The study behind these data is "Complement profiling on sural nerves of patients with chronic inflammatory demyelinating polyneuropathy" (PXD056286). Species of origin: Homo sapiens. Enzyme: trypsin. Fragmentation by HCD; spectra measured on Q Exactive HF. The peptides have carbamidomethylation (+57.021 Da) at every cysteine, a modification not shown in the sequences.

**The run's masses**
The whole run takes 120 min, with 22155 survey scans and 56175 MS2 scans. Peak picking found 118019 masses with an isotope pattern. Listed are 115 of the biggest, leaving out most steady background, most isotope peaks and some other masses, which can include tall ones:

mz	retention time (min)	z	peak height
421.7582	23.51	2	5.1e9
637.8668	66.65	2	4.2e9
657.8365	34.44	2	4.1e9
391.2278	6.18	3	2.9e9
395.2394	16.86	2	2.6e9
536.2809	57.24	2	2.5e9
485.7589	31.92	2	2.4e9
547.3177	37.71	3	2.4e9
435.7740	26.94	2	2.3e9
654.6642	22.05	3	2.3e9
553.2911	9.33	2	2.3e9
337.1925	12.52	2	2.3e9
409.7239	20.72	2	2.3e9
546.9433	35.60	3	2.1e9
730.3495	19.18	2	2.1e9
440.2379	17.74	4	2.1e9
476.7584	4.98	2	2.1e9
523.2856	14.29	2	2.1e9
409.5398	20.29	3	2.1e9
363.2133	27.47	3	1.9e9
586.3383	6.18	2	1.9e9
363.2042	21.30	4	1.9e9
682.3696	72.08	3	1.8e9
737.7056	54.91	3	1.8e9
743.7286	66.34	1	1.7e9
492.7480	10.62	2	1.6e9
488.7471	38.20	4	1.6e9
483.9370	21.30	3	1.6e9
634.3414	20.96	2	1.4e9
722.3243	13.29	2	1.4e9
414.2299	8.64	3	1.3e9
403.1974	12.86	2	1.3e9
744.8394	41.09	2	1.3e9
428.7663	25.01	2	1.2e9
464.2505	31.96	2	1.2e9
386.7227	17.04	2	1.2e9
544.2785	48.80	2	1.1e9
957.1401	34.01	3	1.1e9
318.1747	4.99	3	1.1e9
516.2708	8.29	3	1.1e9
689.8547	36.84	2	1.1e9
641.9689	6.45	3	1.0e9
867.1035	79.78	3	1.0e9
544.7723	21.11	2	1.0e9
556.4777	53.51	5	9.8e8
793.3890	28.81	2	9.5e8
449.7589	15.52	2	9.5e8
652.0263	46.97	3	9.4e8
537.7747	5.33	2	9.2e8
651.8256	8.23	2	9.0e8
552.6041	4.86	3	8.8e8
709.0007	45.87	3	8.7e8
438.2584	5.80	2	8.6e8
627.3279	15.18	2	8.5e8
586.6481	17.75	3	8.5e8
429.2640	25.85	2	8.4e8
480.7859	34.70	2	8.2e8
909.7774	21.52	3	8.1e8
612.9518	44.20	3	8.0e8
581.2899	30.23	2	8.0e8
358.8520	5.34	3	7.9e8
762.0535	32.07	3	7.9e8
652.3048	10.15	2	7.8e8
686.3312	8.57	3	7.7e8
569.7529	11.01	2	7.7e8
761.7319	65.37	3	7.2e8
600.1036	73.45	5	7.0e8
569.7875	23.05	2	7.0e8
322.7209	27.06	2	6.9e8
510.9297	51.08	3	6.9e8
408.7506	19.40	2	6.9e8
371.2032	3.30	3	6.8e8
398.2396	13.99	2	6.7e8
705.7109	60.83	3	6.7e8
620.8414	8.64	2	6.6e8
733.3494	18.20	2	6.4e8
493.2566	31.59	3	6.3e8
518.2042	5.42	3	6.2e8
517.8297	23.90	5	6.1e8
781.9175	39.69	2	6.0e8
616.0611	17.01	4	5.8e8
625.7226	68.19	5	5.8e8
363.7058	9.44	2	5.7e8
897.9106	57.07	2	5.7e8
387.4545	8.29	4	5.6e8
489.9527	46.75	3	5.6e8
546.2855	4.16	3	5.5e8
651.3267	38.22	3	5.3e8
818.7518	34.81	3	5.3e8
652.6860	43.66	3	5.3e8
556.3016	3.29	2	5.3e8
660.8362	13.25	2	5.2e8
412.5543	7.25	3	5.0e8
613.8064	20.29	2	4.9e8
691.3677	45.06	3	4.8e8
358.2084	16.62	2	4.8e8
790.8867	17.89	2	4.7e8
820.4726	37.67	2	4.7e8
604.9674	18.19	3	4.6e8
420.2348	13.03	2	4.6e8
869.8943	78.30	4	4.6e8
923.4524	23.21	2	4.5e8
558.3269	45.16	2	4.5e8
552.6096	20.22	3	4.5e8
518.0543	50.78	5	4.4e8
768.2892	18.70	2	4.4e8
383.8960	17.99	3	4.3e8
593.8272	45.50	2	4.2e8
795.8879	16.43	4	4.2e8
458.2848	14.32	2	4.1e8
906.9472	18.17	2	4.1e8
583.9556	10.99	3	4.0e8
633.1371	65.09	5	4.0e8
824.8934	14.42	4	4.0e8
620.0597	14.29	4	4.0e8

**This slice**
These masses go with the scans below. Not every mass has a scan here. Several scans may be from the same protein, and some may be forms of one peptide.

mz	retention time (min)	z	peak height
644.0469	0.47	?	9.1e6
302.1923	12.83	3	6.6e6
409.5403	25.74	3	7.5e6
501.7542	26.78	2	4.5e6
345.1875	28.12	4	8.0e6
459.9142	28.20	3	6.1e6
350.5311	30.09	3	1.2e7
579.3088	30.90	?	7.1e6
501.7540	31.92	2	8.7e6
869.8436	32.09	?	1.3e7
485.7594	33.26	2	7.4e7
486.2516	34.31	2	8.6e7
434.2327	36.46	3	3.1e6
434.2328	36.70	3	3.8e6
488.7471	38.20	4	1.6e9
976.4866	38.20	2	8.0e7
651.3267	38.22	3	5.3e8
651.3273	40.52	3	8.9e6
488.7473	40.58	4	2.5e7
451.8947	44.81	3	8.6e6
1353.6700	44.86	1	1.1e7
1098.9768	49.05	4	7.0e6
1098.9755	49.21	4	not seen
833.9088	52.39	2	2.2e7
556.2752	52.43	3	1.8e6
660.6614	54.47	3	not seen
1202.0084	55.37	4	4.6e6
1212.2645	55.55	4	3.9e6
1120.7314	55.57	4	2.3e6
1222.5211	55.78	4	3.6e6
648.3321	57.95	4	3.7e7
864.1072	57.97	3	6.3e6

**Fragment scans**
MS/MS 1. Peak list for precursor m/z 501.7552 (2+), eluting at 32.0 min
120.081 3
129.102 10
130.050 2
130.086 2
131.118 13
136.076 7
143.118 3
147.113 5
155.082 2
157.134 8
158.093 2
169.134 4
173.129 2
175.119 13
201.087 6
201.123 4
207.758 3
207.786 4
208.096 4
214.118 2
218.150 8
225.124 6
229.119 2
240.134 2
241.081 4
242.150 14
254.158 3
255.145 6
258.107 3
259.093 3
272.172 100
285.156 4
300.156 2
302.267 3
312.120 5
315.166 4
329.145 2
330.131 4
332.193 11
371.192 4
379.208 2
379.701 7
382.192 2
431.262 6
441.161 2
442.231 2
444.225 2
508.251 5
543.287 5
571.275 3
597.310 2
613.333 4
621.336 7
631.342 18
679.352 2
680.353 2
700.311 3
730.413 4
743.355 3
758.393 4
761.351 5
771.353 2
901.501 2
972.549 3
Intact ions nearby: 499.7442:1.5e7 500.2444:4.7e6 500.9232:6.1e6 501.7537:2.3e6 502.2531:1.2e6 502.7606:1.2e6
What each peak is: y1-NH3 158.093 | y1 175.119 | b2-NH3 225.124 | b2 242.150 | y2-NH3 255.145 | y2 272.172 | y4 444.225 | y5 543.287 | y6-H2O 743.355 | y6 761.351
Proposed peptide: IQW[Dioxidation]VGDPR
Confidence: 0.90

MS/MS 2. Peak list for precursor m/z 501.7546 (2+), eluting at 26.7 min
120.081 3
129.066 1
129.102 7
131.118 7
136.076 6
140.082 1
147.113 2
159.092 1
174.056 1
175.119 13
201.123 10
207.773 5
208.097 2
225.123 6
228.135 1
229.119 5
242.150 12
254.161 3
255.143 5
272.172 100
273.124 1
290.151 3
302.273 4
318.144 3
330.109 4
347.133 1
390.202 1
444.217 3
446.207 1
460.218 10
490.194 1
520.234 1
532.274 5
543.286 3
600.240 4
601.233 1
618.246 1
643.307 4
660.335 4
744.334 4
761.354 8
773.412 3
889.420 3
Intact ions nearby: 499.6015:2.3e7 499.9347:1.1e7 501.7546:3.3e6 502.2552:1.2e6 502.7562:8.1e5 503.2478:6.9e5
Same precursor as scan 1, but 5 min earlier. The peaks in common include that scan's b2, y1, y2, y4, y5 and y6.
What each peak is: imm. W 159.092 | y1 175.119 | b2-NH3 225.123 | b2 242.150 | y2-H2O 254.161 | y2-NH3 255.143 | y2 272.172 | internal W[Dioxidation]V-CO 290.151 | internal W[Dioxidation]V 318.144 | internal QW[Dioxidation] 347.133 | y4 444.217 | b3 460.218 | internal W[Dioxidation]VGD 490.194 | y5 543.286 | y6-NH3 744.334 | y6 761.354 | y7 889.420
Proposed peptide: IQW[Dioxidation]VGDPR
Confidence: 0.90

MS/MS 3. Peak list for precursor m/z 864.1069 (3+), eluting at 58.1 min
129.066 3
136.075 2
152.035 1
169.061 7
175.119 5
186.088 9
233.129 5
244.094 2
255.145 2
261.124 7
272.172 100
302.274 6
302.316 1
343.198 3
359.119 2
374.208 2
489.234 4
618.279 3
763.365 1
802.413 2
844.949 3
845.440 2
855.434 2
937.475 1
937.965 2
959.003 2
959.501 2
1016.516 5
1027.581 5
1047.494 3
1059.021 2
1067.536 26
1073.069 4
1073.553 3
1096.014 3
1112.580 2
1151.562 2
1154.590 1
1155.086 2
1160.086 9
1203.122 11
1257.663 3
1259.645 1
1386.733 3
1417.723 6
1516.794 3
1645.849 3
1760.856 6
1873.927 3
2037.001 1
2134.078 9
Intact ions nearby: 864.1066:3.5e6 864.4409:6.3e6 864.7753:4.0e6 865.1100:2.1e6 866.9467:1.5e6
What each peak is: imm. Y 136.075 | b2-NH3 169.061 | y1 175.119 | b2 186.088 | internal PY-CO 233.129 | a3 255.145 | internal PY 261.124 | y2 272.172 | internal PYI 374.208 | internal PYID 489.234 | internal PYIDE 618.279 | y20^3 802.413 | y14^2 844.949 | y16^2 959.003 | y16^2 13C 959.501 | y17^2 1016.516 | y18^2 1073.069 | b20-NH3^2 1151.562 | y19^2 1154.590 | y19^2 13C 1155.086 | b20^2 1160.086 | y20^2 1203.122
Proposed peptide: GQPYIDEVGTFKERIQWVGDPR
Confidence: 0.90

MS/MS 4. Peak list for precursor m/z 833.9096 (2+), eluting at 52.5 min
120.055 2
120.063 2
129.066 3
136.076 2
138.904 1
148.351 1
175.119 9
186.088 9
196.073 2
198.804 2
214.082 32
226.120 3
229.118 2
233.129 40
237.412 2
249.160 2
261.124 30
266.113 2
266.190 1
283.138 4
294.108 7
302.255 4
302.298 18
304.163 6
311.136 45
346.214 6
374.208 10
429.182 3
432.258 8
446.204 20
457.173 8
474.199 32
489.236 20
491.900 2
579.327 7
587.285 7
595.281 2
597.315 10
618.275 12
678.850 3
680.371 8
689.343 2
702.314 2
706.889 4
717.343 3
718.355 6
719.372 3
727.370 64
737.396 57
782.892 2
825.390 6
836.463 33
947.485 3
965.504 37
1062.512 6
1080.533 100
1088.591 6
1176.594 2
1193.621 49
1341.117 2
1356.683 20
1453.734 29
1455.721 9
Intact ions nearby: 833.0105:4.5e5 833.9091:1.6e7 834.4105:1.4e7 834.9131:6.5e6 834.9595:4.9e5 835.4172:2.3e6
What each peak is: imm. Y 136.076 | y1 175.119 | a2 186.088 | b2-H2O 196.073 | b2 214.082 | internal QP 226.120 | internal ID 229.118 | internal PY-CO 233.129 | internal PY 261.124 | a3 283.138 | b3-NH3 294.108 | y2 304.163 | b3 311.136 | internal PYI 374.208 | y3 432.258 | a4 446.204 | b4-NH3 457.173 | b4 474.199 | internal PYID 489.236 | y4 579.327 | b5 587.285 | y10^2 597.315 | internal PYIDE 618.275 | y11^2 678.850 | y5 680.371 | b6 702.314 | internal PYIDEV 717.343 | y12^2 727.370 | y6 737.396 | y13-NH3^2 782.892 | precursor-NH3^2 825.390 | y7 836.463 | y8 965.504 | y9 1080.533 | y10-NH3 1176.594 | y10 1193.621 | y11 1356.683 | y12 1453.734
Proposed peptide: [Formyl]-GQPYIDEVGTFKER
Confidence: 0.85

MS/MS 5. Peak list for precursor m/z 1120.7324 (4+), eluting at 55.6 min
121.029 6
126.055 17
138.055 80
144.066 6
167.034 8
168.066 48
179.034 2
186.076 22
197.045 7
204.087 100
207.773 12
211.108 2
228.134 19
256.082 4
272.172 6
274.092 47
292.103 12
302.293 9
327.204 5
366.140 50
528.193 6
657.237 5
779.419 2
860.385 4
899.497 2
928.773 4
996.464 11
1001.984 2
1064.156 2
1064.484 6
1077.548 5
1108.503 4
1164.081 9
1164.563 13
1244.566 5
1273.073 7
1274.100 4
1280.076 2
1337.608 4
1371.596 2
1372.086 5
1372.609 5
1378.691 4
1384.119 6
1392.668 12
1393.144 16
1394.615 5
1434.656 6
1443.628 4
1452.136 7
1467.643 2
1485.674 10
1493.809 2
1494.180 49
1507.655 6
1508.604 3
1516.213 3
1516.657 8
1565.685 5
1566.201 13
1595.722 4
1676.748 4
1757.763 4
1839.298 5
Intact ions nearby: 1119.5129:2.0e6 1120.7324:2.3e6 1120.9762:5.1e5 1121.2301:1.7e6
What each peak is: no assignments
Proposed peptide: unidentified

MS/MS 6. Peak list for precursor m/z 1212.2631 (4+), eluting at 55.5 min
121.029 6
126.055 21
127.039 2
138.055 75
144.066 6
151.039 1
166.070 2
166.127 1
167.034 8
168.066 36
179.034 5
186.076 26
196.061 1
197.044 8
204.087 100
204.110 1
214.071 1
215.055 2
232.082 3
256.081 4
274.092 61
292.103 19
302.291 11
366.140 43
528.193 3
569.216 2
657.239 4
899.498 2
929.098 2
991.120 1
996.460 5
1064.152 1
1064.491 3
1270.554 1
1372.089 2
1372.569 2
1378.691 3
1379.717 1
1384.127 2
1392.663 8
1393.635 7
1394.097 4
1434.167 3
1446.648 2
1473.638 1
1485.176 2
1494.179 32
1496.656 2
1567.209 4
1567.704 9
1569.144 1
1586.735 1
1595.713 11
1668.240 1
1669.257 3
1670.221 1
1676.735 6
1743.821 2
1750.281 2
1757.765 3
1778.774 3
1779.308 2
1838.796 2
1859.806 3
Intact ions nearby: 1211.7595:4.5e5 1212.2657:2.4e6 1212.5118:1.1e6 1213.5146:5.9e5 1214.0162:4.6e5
What each peak is: no assignments
Proposed peptide: no peptide assigned

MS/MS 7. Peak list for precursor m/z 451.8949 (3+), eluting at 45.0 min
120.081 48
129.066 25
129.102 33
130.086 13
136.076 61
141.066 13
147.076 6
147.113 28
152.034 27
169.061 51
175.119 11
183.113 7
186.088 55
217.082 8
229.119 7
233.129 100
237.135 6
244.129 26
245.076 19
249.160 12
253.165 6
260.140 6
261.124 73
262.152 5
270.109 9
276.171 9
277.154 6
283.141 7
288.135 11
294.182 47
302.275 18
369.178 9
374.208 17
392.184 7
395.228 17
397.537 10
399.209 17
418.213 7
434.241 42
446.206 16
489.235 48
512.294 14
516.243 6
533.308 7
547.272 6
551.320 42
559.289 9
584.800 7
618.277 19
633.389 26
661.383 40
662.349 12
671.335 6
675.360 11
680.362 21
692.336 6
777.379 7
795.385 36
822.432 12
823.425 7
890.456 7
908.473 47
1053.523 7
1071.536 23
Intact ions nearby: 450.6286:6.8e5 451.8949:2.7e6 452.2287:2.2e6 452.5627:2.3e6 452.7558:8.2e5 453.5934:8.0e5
What each peak is: imm. F 120.081 | y1-H2O 129.102 | y1-NH3 130.086 | imm. Y 136.076 | y1 147.113 | b2-NH3 169.061 | b2 186.088 | internal DE-CO 217.082 | internal ID 229.119 | internal PY-CO 233.129 | internal DE 245.076 | internal PY 261.124 | y2-H2O 276.171 | y2-NH3 277.154 | b3 283.141 | y2 294.182 | internal PYI 374.208 | internal YID 392.184 | y3 395.228 | y4-H2O 434.241 | b4 446.206 | internal PYID 489.235 | y5-H2O 533.308 | y5 551.320 | b5 559.289 | y10^2 584.800 | internal PYIDE 618.277 | y6-H2O 662.349 | y6 680.362 | y7-H2O 777.379 | y7 795.385 | y8-H2O 890.456 | y8 908.473 | y9-H2O 1053.523 | y9 1071.536
Proposed peptide: GQPYIDEVGTFK
Confidence: 0.99

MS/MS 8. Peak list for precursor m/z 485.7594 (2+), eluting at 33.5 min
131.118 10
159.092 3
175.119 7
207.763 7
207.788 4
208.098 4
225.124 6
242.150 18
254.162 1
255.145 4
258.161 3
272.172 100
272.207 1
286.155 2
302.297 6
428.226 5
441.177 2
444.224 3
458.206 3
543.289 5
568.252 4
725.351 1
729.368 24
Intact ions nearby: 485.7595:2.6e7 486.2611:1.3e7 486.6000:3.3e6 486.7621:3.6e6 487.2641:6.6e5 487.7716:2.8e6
Relative to scan 2, this peptide measures about 31.99 Da lighter. Recurring here: scan 2's b2, y1, y2, y4 and y5. Moved by the same mass: that scan's b3 to 428.226, y6 to 729.368.
What each peak is: imm. W 159.092 | y1 175.119 | b2-NH3 225.124 | b2 242.150 | y2-H2O 254.162 | y2-NH3 255.145 | internal WV-CO 258.161 | y2 272.172 | internal WV 286.155 | b3 428.226 | y4 444.224 | internal WVGD 458.206 | y5 543.289 | y6 729.368
Proposed peptide: IQWVGDPR
Confidence: 0.99

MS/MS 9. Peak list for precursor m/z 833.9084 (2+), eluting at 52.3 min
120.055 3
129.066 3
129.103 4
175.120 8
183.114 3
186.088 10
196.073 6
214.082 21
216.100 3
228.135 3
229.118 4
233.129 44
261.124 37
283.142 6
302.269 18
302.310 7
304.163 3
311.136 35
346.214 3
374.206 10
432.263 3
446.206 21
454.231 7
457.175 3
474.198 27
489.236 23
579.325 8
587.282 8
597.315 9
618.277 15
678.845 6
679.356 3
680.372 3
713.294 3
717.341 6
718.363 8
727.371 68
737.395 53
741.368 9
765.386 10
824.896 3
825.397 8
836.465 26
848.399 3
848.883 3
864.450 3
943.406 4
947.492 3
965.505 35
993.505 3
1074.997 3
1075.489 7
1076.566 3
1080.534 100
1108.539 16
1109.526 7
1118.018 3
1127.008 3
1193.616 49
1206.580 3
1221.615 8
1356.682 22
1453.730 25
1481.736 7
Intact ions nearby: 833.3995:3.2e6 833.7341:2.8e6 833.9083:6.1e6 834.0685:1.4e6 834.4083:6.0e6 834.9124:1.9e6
The same precursor as scan 4 and at about the same time. The peaks in common include that scan's y8, y9, y10, y10^2, y11, y11^2, y12 and y12^2.
What each peak is: y1 175.120 | a2 186.088 | b2-H2O 196.073 | b2 214.082 | internal ID 229.118 | internal PY-CO 233.129 | internal PY 261.124 | a3 283.142 | y2 304.163 | b3 311.136 | internal PYI 374.206 | y3 432.263 | a4 446.206 | b4-NH3 457.175 | b4 474.198 | internal PYID 489.236 | y4 579.325 | b5 587.282 | y10^2 597.315 | internal PYIDE 618.277 | y11^2 678.845 | y5 680.372 | y12-H2O^2 718.363 | y12^2 727.371 | y6 737.395 | precursor-H2O^2 824.896 | precursor-NH3^2 825.397 | y7 836.465 | y8-H2O 947.492 | y8 965.505 | y9 1080.534 | y10 1193.616 | y11 1356.682 | y12 1453.730
Proposed peptide: [Formyl]-GQPYIDEVGTFKER
Confidence: 0.80

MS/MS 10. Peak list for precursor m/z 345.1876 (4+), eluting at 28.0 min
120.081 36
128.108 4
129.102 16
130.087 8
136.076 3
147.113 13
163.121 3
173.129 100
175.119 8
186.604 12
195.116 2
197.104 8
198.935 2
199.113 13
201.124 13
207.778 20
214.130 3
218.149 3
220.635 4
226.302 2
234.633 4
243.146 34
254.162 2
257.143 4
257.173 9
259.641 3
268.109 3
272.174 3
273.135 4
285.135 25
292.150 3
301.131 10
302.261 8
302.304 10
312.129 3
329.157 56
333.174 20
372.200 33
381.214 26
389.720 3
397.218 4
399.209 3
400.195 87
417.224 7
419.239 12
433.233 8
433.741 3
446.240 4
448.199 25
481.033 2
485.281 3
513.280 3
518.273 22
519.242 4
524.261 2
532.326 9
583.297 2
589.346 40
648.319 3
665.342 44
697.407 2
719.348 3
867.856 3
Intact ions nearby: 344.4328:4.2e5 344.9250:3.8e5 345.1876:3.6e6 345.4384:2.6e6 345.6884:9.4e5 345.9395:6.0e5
What each peak is: imm. F 120.081 | y1-H2O 129.102 | y1-NH3 130.087 | imm. Y 136.076 | y1 147.113 | b2-NH3 197.104 | y2-NH3 201.124 | b2 214.130 | y2 218.149 | b5^2 257.143 | y4^2 259.641 | internal HY-CO 273.135 | internal FH 285.135 | internal HY 301.131 | b3-NH3 312.129 | b3 329.157 | y5^2 333.174 | a4 372.200 | y3 381.214 | y6^2 389.720 | b4 400.195 | y7^2 433.233 | internal FHY 448.199 | a5 485.281 | b5 513.280 | y4 518.273 | y5-NH3 648.319 | y5 665.342
Proposed peptide: GRDAISIFHYAK
Confidence: 0.99

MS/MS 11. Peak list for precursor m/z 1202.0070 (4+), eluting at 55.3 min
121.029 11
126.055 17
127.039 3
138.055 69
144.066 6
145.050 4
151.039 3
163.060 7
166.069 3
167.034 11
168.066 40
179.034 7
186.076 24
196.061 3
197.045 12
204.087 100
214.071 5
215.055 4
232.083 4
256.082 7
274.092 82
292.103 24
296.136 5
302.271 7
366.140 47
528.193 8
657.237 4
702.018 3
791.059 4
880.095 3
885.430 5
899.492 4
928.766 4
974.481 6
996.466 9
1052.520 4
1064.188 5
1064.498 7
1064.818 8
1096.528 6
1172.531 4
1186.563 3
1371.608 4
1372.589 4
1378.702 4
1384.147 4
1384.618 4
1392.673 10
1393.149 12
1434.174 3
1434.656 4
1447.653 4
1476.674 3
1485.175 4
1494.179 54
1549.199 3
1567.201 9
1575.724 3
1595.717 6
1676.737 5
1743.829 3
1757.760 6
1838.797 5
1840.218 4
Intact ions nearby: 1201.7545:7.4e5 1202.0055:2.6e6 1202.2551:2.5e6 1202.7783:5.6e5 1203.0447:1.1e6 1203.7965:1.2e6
What each peak is: no assignments
Proposed peptide: no confident match

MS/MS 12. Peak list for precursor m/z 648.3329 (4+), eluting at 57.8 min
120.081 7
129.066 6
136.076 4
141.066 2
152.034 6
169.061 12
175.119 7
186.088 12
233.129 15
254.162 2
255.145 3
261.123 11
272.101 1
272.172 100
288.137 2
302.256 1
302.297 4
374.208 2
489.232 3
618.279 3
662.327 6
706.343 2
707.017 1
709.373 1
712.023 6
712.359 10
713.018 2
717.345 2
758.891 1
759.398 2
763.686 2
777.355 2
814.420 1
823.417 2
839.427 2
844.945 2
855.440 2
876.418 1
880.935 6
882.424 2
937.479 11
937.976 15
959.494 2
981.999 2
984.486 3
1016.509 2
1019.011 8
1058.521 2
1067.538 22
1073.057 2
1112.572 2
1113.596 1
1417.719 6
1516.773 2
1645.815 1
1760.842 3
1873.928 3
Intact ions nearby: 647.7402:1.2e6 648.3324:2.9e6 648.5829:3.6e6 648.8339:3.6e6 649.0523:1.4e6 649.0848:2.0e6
The same neutral mass as scan 3, at another charge and at about the same time. The peaks in common include that scan's b2, y1, y2, y14^2, y17^2 and y18^2.
What each peak is: imm. F 120.081 | imm. Y 136.076 | b2-NH3 169.061 | y1 175.119 | b2 186.088 | internal PY-CO 233.129 | y2-H2O 254.162 | a3 255.145 | internal PY 261.123 | y2 272.172 | internal PYI 374.208 | internal PYID 489.232 | internal PYIDE 618.279 | internal PYIDEV 717.345 | y14^2 844.945 | y17^2 1016.509 | y18^2 1073.057
Proposed peptide: GQPYIDEVGTFKERIQWVGDPR
Confidence: 0.90

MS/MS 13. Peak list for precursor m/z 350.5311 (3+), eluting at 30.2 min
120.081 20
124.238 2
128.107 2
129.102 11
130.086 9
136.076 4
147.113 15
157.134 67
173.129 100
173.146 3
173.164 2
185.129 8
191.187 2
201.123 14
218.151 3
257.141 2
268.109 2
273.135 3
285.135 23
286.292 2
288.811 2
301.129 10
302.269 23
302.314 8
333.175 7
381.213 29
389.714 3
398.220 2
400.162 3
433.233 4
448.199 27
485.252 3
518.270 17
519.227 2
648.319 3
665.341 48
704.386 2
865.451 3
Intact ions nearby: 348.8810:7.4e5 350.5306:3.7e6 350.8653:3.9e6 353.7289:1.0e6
Compared with scan 10, this peptide measures about 328.15 Da lighter. The peaks in common include scan 10's y1, y2, y3, y4, y5, y5^2, y6^2 and y7^2. Moved by the same mass: that scan's b5 to 185.129 (b2 here).
What each peak is: imm. F 120.081 | y1-H2O 129.102 | y1-NH3 130.086 | imm. Y 136.076 | y1 147.113 | a2 157.134 | b2 185.129 | y2-NH3 201.123 | y2 218.151 | internal FH-CO 257.141 | internal HY-CO 273.135 | internal FH 285.135 | internal HY 301.129 | y5^2 333.175 | y3 381.213 | y6^2 389.714 | internal IFH 398.220 | y7^2 433.233 | internal FHY 448.199 | internal SIFH 485.252 | y4 518.270 | y5-NH3 648.319 | y5 665.341 | y7 865.451
Proposed peptide: AISIFHYAK
Confidence: 0.99

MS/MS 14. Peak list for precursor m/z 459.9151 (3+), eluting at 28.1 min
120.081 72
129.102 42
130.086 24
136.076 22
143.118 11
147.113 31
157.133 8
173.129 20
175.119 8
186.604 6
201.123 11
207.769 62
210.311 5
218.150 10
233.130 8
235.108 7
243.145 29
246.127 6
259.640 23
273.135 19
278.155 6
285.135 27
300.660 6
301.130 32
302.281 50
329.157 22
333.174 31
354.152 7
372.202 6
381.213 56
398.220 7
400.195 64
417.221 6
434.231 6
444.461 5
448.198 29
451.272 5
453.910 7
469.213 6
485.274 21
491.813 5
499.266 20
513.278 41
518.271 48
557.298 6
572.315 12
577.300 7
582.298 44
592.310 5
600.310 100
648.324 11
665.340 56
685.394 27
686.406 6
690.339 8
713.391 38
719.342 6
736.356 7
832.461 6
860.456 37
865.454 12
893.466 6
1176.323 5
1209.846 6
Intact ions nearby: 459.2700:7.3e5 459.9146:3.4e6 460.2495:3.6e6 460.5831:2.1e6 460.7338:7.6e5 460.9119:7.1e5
Same neutral mass as scan 10, in a different charge state and at about the same time. Recurring here: scan 10's b5, y1, y2, y3, y4, y4^2, y5 and y5^2.
What each peak is: imm. F 120.081 | y1-H2O 129.102 | y1-NH3 130.086 | imm. Y 136.076 | y1 147.113 | y2-NH3 201.123 | y2 218.150 | internal YA 235.108 | y4^2 259.640 | internal HY-CO 273.135 | internal FH 285.135 | b6^2 300.660 | internal HY 301.130 | b3 329.157 | y5^2 333.174 | a4 372.202 | y3 381.213 | internal IFH 398.220 | b4 400.195 | internal FHY 448.198 | precursor-H2O^3 453.910 | b9^2 499.266 | b5 513.278 | y4 518.271 | a6 572.315 | b6-H2O 582.298 | b6 600.310 | y5 665.340 | b7 713.391 | a8 832.461 | b8 860.456 | y7 865.454
Proposed peptide: GRDAISIFHYAK
Confidence: 0.99

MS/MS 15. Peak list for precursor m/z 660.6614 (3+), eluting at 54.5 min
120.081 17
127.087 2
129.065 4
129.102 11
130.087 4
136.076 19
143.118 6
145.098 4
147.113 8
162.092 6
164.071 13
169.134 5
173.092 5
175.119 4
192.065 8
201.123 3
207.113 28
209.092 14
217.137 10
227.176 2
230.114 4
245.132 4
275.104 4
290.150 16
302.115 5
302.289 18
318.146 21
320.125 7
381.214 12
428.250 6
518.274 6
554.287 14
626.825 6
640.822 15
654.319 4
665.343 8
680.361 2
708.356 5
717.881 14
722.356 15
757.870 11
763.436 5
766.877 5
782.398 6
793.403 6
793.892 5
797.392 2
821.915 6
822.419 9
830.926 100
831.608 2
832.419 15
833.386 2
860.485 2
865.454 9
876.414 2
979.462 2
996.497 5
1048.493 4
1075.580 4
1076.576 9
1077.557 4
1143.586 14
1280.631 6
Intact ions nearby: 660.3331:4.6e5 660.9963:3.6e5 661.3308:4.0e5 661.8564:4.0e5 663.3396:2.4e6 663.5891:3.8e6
Against scan 14, the neutral mass is about 602.24 Da heavier. Shared peaks include scan 14's y1, y3, y4, y5 and y7.
What each peak is: imm. F 120.081 | y1-H2O 129.102 | y1-NH3 130.087 | imm. Y 136.076 | y1 147.113 | a1 164.071 | b1 192.065 | y2-NH3 201.123 | b2-H2O 302.115 | b2 320.125 | y3 381.214 | y4 518.274 | y15^3 554.287 | y5 665.343 | y12-H2O^2 680.361 | y13^2 717.881 | y14^2 782.398 | y15-H2O^2 821.915 | y15-NH3^2 822.419 | y15^2 830.926 | y7 865.454
Proposed peptide: [Formyl]-YQPEGGRDAISIFHYAK
Confidence: 0.85

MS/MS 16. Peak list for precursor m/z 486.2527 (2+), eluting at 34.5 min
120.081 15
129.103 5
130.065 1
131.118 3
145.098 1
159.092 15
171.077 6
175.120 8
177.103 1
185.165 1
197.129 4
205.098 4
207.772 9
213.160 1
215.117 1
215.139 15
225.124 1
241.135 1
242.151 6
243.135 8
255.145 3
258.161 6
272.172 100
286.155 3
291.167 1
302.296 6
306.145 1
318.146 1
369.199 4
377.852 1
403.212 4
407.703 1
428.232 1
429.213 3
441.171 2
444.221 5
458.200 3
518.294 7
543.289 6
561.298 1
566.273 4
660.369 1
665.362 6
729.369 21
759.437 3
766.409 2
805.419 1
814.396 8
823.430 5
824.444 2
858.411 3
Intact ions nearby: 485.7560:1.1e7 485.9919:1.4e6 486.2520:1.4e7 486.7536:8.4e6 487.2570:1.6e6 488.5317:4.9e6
Relative to scan 8, the neutral mass is about 0.99 Da heavier. Recurring here: scan 8's y1, y2, y4, y5 and y6. Shifted by that mass: that scan's b2 to 243.135, b3 to 429.213.
What each peak is: imm. W 159.092 | y1 175.120 | a2 215.139 | b2-H2O 225.124 | b2 243.135 | y2-NH3 255.145 | internal WV-CO 258.161 | y2 272.172 | internal WV 286.155 | b3 429.213 | y4 444.221 | y5 543.289 | y6 729.369 | y7 858.411
Proposed peptide: IQ[Deamidated]WVGDPR
Confidence: 0.98

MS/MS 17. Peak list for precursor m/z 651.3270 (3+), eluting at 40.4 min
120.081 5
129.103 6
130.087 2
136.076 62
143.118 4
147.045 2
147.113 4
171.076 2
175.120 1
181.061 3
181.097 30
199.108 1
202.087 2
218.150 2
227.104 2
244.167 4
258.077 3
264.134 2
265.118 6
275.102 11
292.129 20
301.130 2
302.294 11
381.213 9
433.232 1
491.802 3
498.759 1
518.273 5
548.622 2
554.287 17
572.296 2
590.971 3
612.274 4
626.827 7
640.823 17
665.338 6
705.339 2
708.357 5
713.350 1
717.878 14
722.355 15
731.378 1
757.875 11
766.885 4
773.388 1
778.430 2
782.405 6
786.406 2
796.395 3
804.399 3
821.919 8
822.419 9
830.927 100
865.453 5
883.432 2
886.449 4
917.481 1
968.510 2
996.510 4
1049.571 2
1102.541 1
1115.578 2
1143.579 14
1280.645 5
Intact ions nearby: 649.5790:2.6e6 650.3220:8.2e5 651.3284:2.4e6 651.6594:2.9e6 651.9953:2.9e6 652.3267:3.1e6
Relative to scan 15, this peptide measures about 28.00 Da lighter. Recurring here: that scan's y3, y4, y5, y7, y13^2, y14^2, y15^2 and y15^3. Moved by the same mass: that scan's b2 to 292.129.
What each peak is: imm. F 120.081 | y1-H2O 129.103 | y1-NH3 130.087 | imm. Y 136.076 | y1 147.113 | internal PE-CO 199.108 | y2 218.150 | internal PE 227.104 | a2 264.134 | b2-NH3 275.102 | b2 292.129 | internal HY 301.130 | y3 381.213 | y7^2 433.232 | y4 518.273 | y15^3 554.287 | internal PEGGRD 612.274 | y5 665.338 | y13^2 717.878 | y14-H2O^2 773.388 | y6 778.430 | y14^2 782.405 | y15-H2O^2 821.919 | y15-NH3^2 822.419 | y15^2 830.927 | y7 865.453 | y16-NH3^2 886.449 | y9 1049.571
Proposed peptide: YQPEGGRDAISIFHYAK
Confidence: 0.99

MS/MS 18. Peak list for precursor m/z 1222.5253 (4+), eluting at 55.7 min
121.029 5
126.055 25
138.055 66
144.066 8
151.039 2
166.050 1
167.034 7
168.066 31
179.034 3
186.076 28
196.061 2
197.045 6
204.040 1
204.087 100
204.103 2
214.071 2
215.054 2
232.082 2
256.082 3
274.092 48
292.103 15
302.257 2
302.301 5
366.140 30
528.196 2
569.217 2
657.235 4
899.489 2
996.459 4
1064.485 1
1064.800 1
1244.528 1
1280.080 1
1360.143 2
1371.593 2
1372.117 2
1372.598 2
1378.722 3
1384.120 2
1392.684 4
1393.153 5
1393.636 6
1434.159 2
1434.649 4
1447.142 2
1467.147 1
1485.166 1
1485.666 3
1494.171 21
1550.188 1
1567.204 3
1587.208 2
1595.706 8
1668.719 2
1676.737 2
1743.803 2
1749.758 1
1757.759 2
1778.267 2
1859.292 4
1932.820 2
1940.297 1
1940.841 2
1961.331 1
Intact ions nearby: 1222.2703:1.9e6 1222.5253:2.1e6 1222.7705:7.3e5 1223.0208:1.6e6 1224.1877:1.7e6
What each peak is: no assignments
Proposed peptide: unknown

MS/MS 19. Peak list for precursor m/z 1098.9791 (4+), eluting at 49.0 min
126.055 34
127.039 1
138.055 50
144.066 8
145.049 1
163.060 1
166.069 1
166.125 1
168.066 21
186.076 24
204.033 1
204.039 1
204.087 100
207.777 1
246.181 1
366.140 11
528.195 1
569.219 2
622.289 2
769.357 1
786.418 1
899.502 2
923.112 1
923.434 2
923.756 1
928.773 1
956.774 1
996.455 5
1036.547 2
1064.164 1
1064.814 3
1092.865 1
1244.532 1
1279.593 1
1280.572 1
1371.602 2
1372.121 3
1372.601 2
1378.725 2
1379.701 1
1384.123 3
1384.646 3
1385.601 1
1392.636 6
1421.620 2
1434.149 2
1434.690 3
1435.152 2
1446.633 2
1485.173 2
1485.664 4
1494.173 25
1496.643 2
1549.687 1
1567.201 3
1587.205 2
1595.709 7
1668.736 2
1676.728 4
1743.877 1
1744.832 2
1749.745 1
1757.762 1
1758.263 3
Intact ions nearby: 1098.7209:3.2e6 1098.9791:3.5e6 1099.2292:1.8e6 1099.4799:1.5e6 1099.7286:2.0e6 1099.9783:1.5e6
What each peak is: HexNAc fragment 138.055 | HexNAc fragment 144.066 | HexNAc-2H2O 168.066 | HexNAc-H2O 186.076 | HexNAc 204.087 | y2 246.181 | HexHexNAc 366.140 | Hex2HexNAc 528.195 | y5 622.289 | y6 769.357 | b7 786.418 | b8 899.502 | Y0^3 928.773 | Y2^3 1064.164 | b12 1378.725
Proposed peptide: WKDGSIVIHNLDYSDN[Glycan:HexNAc4Hex4Fuc1]GTFTCDVK as its M+2 isotope
Confidence: 0.90

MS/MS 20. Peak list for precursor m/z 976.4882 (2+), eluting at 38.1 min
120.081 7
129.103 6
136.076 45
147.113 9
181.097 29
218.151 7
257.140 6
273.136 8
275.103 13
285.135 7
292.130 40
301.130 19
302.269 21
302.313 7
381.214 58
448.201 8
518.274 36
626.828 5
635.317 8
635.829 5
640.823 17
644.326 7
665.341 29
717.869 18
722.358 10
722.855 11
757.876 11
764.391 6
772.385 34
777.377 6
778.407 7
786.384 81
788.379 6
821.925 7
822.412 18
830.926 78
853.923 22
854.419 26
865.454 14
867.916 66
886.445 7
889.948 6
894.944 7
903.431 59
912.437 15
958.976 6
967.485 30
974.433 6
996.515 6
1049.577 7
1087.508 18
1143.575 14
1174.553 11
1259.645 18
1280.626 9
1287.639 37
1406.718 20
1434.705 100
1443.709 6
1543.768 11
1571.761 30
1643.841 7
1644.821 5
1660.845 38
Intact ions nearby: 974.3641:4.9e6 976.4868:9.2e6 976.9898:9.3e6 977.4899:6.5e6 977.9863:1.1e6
The same neutral mass as scan 17, in a different charge state, but 2 min earlier. Recurring here: scan 17's y2, y3, y4, y5, y7, y9, y13^2 and y15^2.
What each peak is: imm. F 120.081 | y1-H2O 129.103 | imm. Y 136.076 | y1 147.113 | y2 218.151 | internal FH-CO 257.140 | internal HY-CO 273.136 | b2-NH3 275.103 | internal FH 285.135 | b2 292.130 | internal HY 301.130 | y3 381.214 | internal FHY 448.201 | y4 518.274 | b12-H2O^2 635.317 | b12^2 644.326 | y5 665.341 | y13^2 717.869 | b14-H2O^2 777.377 | b14^2 786.384 | b7 788.379 | y15-H2O^2 821.925 | y15-NH3^2 822.412 | y15^2 830.926 | y7 865.454 | b15^2 867.916 | y16-NH3^2 886.445 | b16^2 903.431 | precursor-H2O^2 967.485 | b9 974.433 | y9 1049.577 | b10 1087.508 | b11 1174.553 | a12 1259.645 | b12 1287.639 | b13 1434.705 | a14 1543.768 | b14 1571.761 | y15 1660.845
Proposed peptide: YQPEGGRDAISIFHYAK
Confidence: 0.99

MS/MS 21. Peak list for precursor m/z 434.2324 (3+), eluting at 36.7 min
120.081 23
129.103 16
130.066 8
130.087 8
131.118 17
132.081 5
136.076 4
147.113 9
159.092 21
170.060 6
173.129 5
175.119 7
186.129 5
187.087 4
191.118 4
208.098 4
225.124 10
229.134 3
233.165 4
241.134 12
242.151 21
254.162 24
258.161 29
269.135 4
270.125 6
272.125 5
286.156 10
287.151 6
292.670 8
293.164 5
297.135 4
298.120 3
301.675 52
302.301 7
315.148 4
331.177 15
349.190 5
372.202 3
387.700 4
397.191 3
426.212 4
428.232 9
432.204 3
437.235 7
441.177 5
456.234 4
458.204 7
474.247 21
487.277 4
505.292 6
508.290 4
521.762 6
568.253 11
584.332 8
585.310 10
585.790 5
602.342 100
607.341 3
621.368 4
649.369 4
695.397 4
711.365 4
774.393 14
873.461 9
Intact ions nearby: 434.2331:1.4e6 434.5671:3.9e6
Relative to scan 8, the neutral mass is about 330.17 Da heavier. Shared peaks include scan 8's b2 and b3. Shifted by that mass: that scan's y1 to 505.292 (y3 here), y2 to 602.342 (y4 here), y4 to 774.393 (y6 here), y5 to 873.461 (y7 here).
What each peak is: y1-H2O 129.103 | y1-NH3 130.087 | y1 147.113 | imm. W 159.092 | b2-NH3 225.124 | b2 242.151 | internal PR 254.162 | internal WV-CO 258.161 | internal VGD 272.125 | internal WV 286.156 | internal QW-CO 287.151 | y4-NH3^2 293.164 | y4^2 301.675 | internal QW 315.148 | y2-H2O 331.177 | y2 349.190 | y6^2 387.700 | internal GDPR 426.212 | b3 428.232 | y7^2 437.235 | internal PRW[Oxidation] 456.234 | internal WVGD 458.204 | y3-H2O 487.277 | y3 505.292 | y8-NH3^2 521.762 | y4-H2O 584.332 | y4-NH3 585.310 | y9-NH3^2 585.790 | y4 602.342 | y6 774.393 | y7 873.461
Proposed peptide: IQWVGDPRW[Oxidation]K
Confidence: 0.90

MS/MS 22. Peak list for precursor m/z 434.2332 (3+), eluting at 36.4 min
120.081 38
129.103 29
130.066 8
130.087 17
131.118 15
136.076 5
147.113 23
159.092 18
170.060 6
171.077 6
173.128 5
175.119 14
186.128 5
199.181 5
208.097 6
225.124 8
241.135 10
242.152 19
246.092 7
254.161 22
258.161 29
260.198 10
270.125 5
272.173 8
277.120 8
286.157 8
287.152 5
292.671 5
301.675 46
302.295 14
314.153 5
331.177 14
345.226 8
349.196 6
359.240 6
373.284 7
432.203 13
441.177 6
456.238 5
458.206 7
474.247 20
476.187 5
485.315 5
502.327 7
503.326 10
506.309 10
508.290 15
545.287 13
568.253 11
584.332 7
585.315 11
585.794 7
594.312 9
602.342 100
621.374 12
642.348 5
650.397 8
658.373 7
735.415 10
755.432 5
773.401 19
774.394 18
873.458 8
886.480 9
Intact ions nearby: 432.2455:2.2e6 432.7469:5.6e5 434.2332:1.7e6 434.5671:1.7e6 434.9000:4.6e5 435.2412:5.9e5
Same precursor as scan 21 and at about the same time. Shared peaks include scan 21's b2, y1, y4, y4^2, y6 and y7.
What each peak is: y1-H2O 129.103 | y1-NH3 130.087 | y1 147.113 | imm. W 159.092 | b2-NH3 225.124 | b2 242.152 | y4^2 301.675 | y2-H2O 331.177 | internal PRW[Oxidation] 456.238 | internal WVGD 458.206 | y4-H2O 584.332 | y4-NH3 585.315 | y9-NH3^2 585.794 | y9^2 594.312 | y4 602.342 | y6 774.394 | y7 873.458
Proposed peptide: IQWVGDPRW[Oxidation]K
Confidence: 0.60
Other contenders: IQWVGDP[Oxidation]RWK 0.15

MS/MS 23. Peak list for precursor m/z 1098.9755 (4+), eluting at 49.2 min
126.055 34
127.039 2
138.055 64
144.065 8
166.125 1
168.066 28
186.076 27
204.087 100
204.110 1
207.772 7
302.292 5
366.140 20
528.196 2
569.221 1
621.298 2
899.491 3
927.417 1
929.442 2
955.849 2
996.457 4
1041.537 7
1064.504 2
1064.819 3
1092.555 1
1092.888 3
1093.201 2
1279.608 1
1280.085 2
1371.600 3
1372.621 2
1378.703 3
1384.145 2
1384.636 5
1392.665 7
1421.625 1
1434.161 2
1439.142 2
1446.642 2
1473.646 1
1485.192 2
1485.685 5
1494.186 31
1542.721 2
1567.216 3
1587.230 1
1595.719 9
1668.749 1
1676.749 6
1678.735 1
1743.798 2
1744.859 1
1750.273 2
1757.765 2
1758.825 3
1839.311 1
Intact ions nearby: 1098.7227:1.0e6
What each peak is: no assignments
Proposed peptide: unassigned

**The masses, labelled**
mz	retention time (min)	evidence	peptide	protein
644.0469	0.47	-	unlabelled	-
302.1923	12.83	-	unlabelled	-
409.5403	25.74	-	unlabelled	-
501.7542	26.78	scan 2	IQW[Dioxidation]VGDPR	MPZ
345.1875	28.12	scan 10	GRDAISIFHYAK	MPZ
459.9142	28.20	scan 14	GRDAISIFHYAK	MPZ
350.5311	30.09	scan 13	AISIFHYAK	MPZ
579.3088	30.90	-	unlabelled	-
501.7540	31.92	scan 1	IQW[Dioxidation]VGDPR	MPZ
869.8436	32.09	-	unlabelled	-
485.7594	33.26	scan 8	IQWVGDPR	MPZ
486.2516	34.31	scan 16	IQ[Deamidated]WVGDPR	MPZ
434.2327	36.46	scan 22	IQWVGDPRW[Oxidation]K (uncertain)	MPZ, if the peptide is right
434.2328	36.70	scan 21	IQWVGDPRW[Oxidation]K	MPZ
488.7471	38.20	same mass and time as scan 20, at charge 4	YQPEGGRDAISIFHYAK	MPZ
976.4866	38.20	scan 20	YQPEGGRDAISIFHYAK	MPZ
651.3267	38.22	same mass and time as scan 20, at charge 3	YQPEGGRDAISIFHYAK	MPZ
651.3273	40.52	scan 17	YQPEGGRDAISIFHYAK	MPZ
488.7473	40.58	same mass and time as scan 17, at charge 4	YQPEGGRDAISIFHYAK	MPZ
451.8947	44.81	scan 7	GQPYIDEVGTFK	MPZ
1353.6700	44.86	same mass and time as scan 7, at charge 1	GQPYIDEVGTFK	MPZ
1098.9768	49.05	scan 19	WKDGSIVIHNLDYSDN[Glycan:HexNAc4Hex4Fuc1]GTFTCDVK as its M+2 isotope	MPZ
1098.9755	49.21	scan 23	unlabelled	-
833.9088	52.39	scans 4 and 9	[Formyl]-GQPYIDEVGTFKER	MPZ
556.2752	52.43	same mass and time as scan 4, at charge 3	[Formyl]-GQPYIDEVGTFKER	MPZ
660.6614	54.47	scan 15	[Formyl]-YQPEGGRDAISIFHYAK	MPZ
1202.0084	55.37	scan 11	unlabelled	-
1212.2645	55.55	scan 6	unlabelled	-
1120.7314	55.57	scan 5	unlabelled	-
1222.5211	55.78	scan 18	unlabelled	-
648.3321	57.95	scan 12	GQPYIDEVGTFKERIQWVGDPR	MPZ
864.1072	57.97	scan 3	GQPYIDEVGTFKERIQWVGDPR	MPZ

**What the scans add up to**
- Scans 1, 2, 3, 4, 7, 8, 10, 12, 13, 14, 15, 16, 17, 19, 20 and 21: 9 peptides of Myelin protein P0 (MPZ, P25189). These scans cover residues 68-130 of its 248 residues. Scans 9 and 22 may belong here too.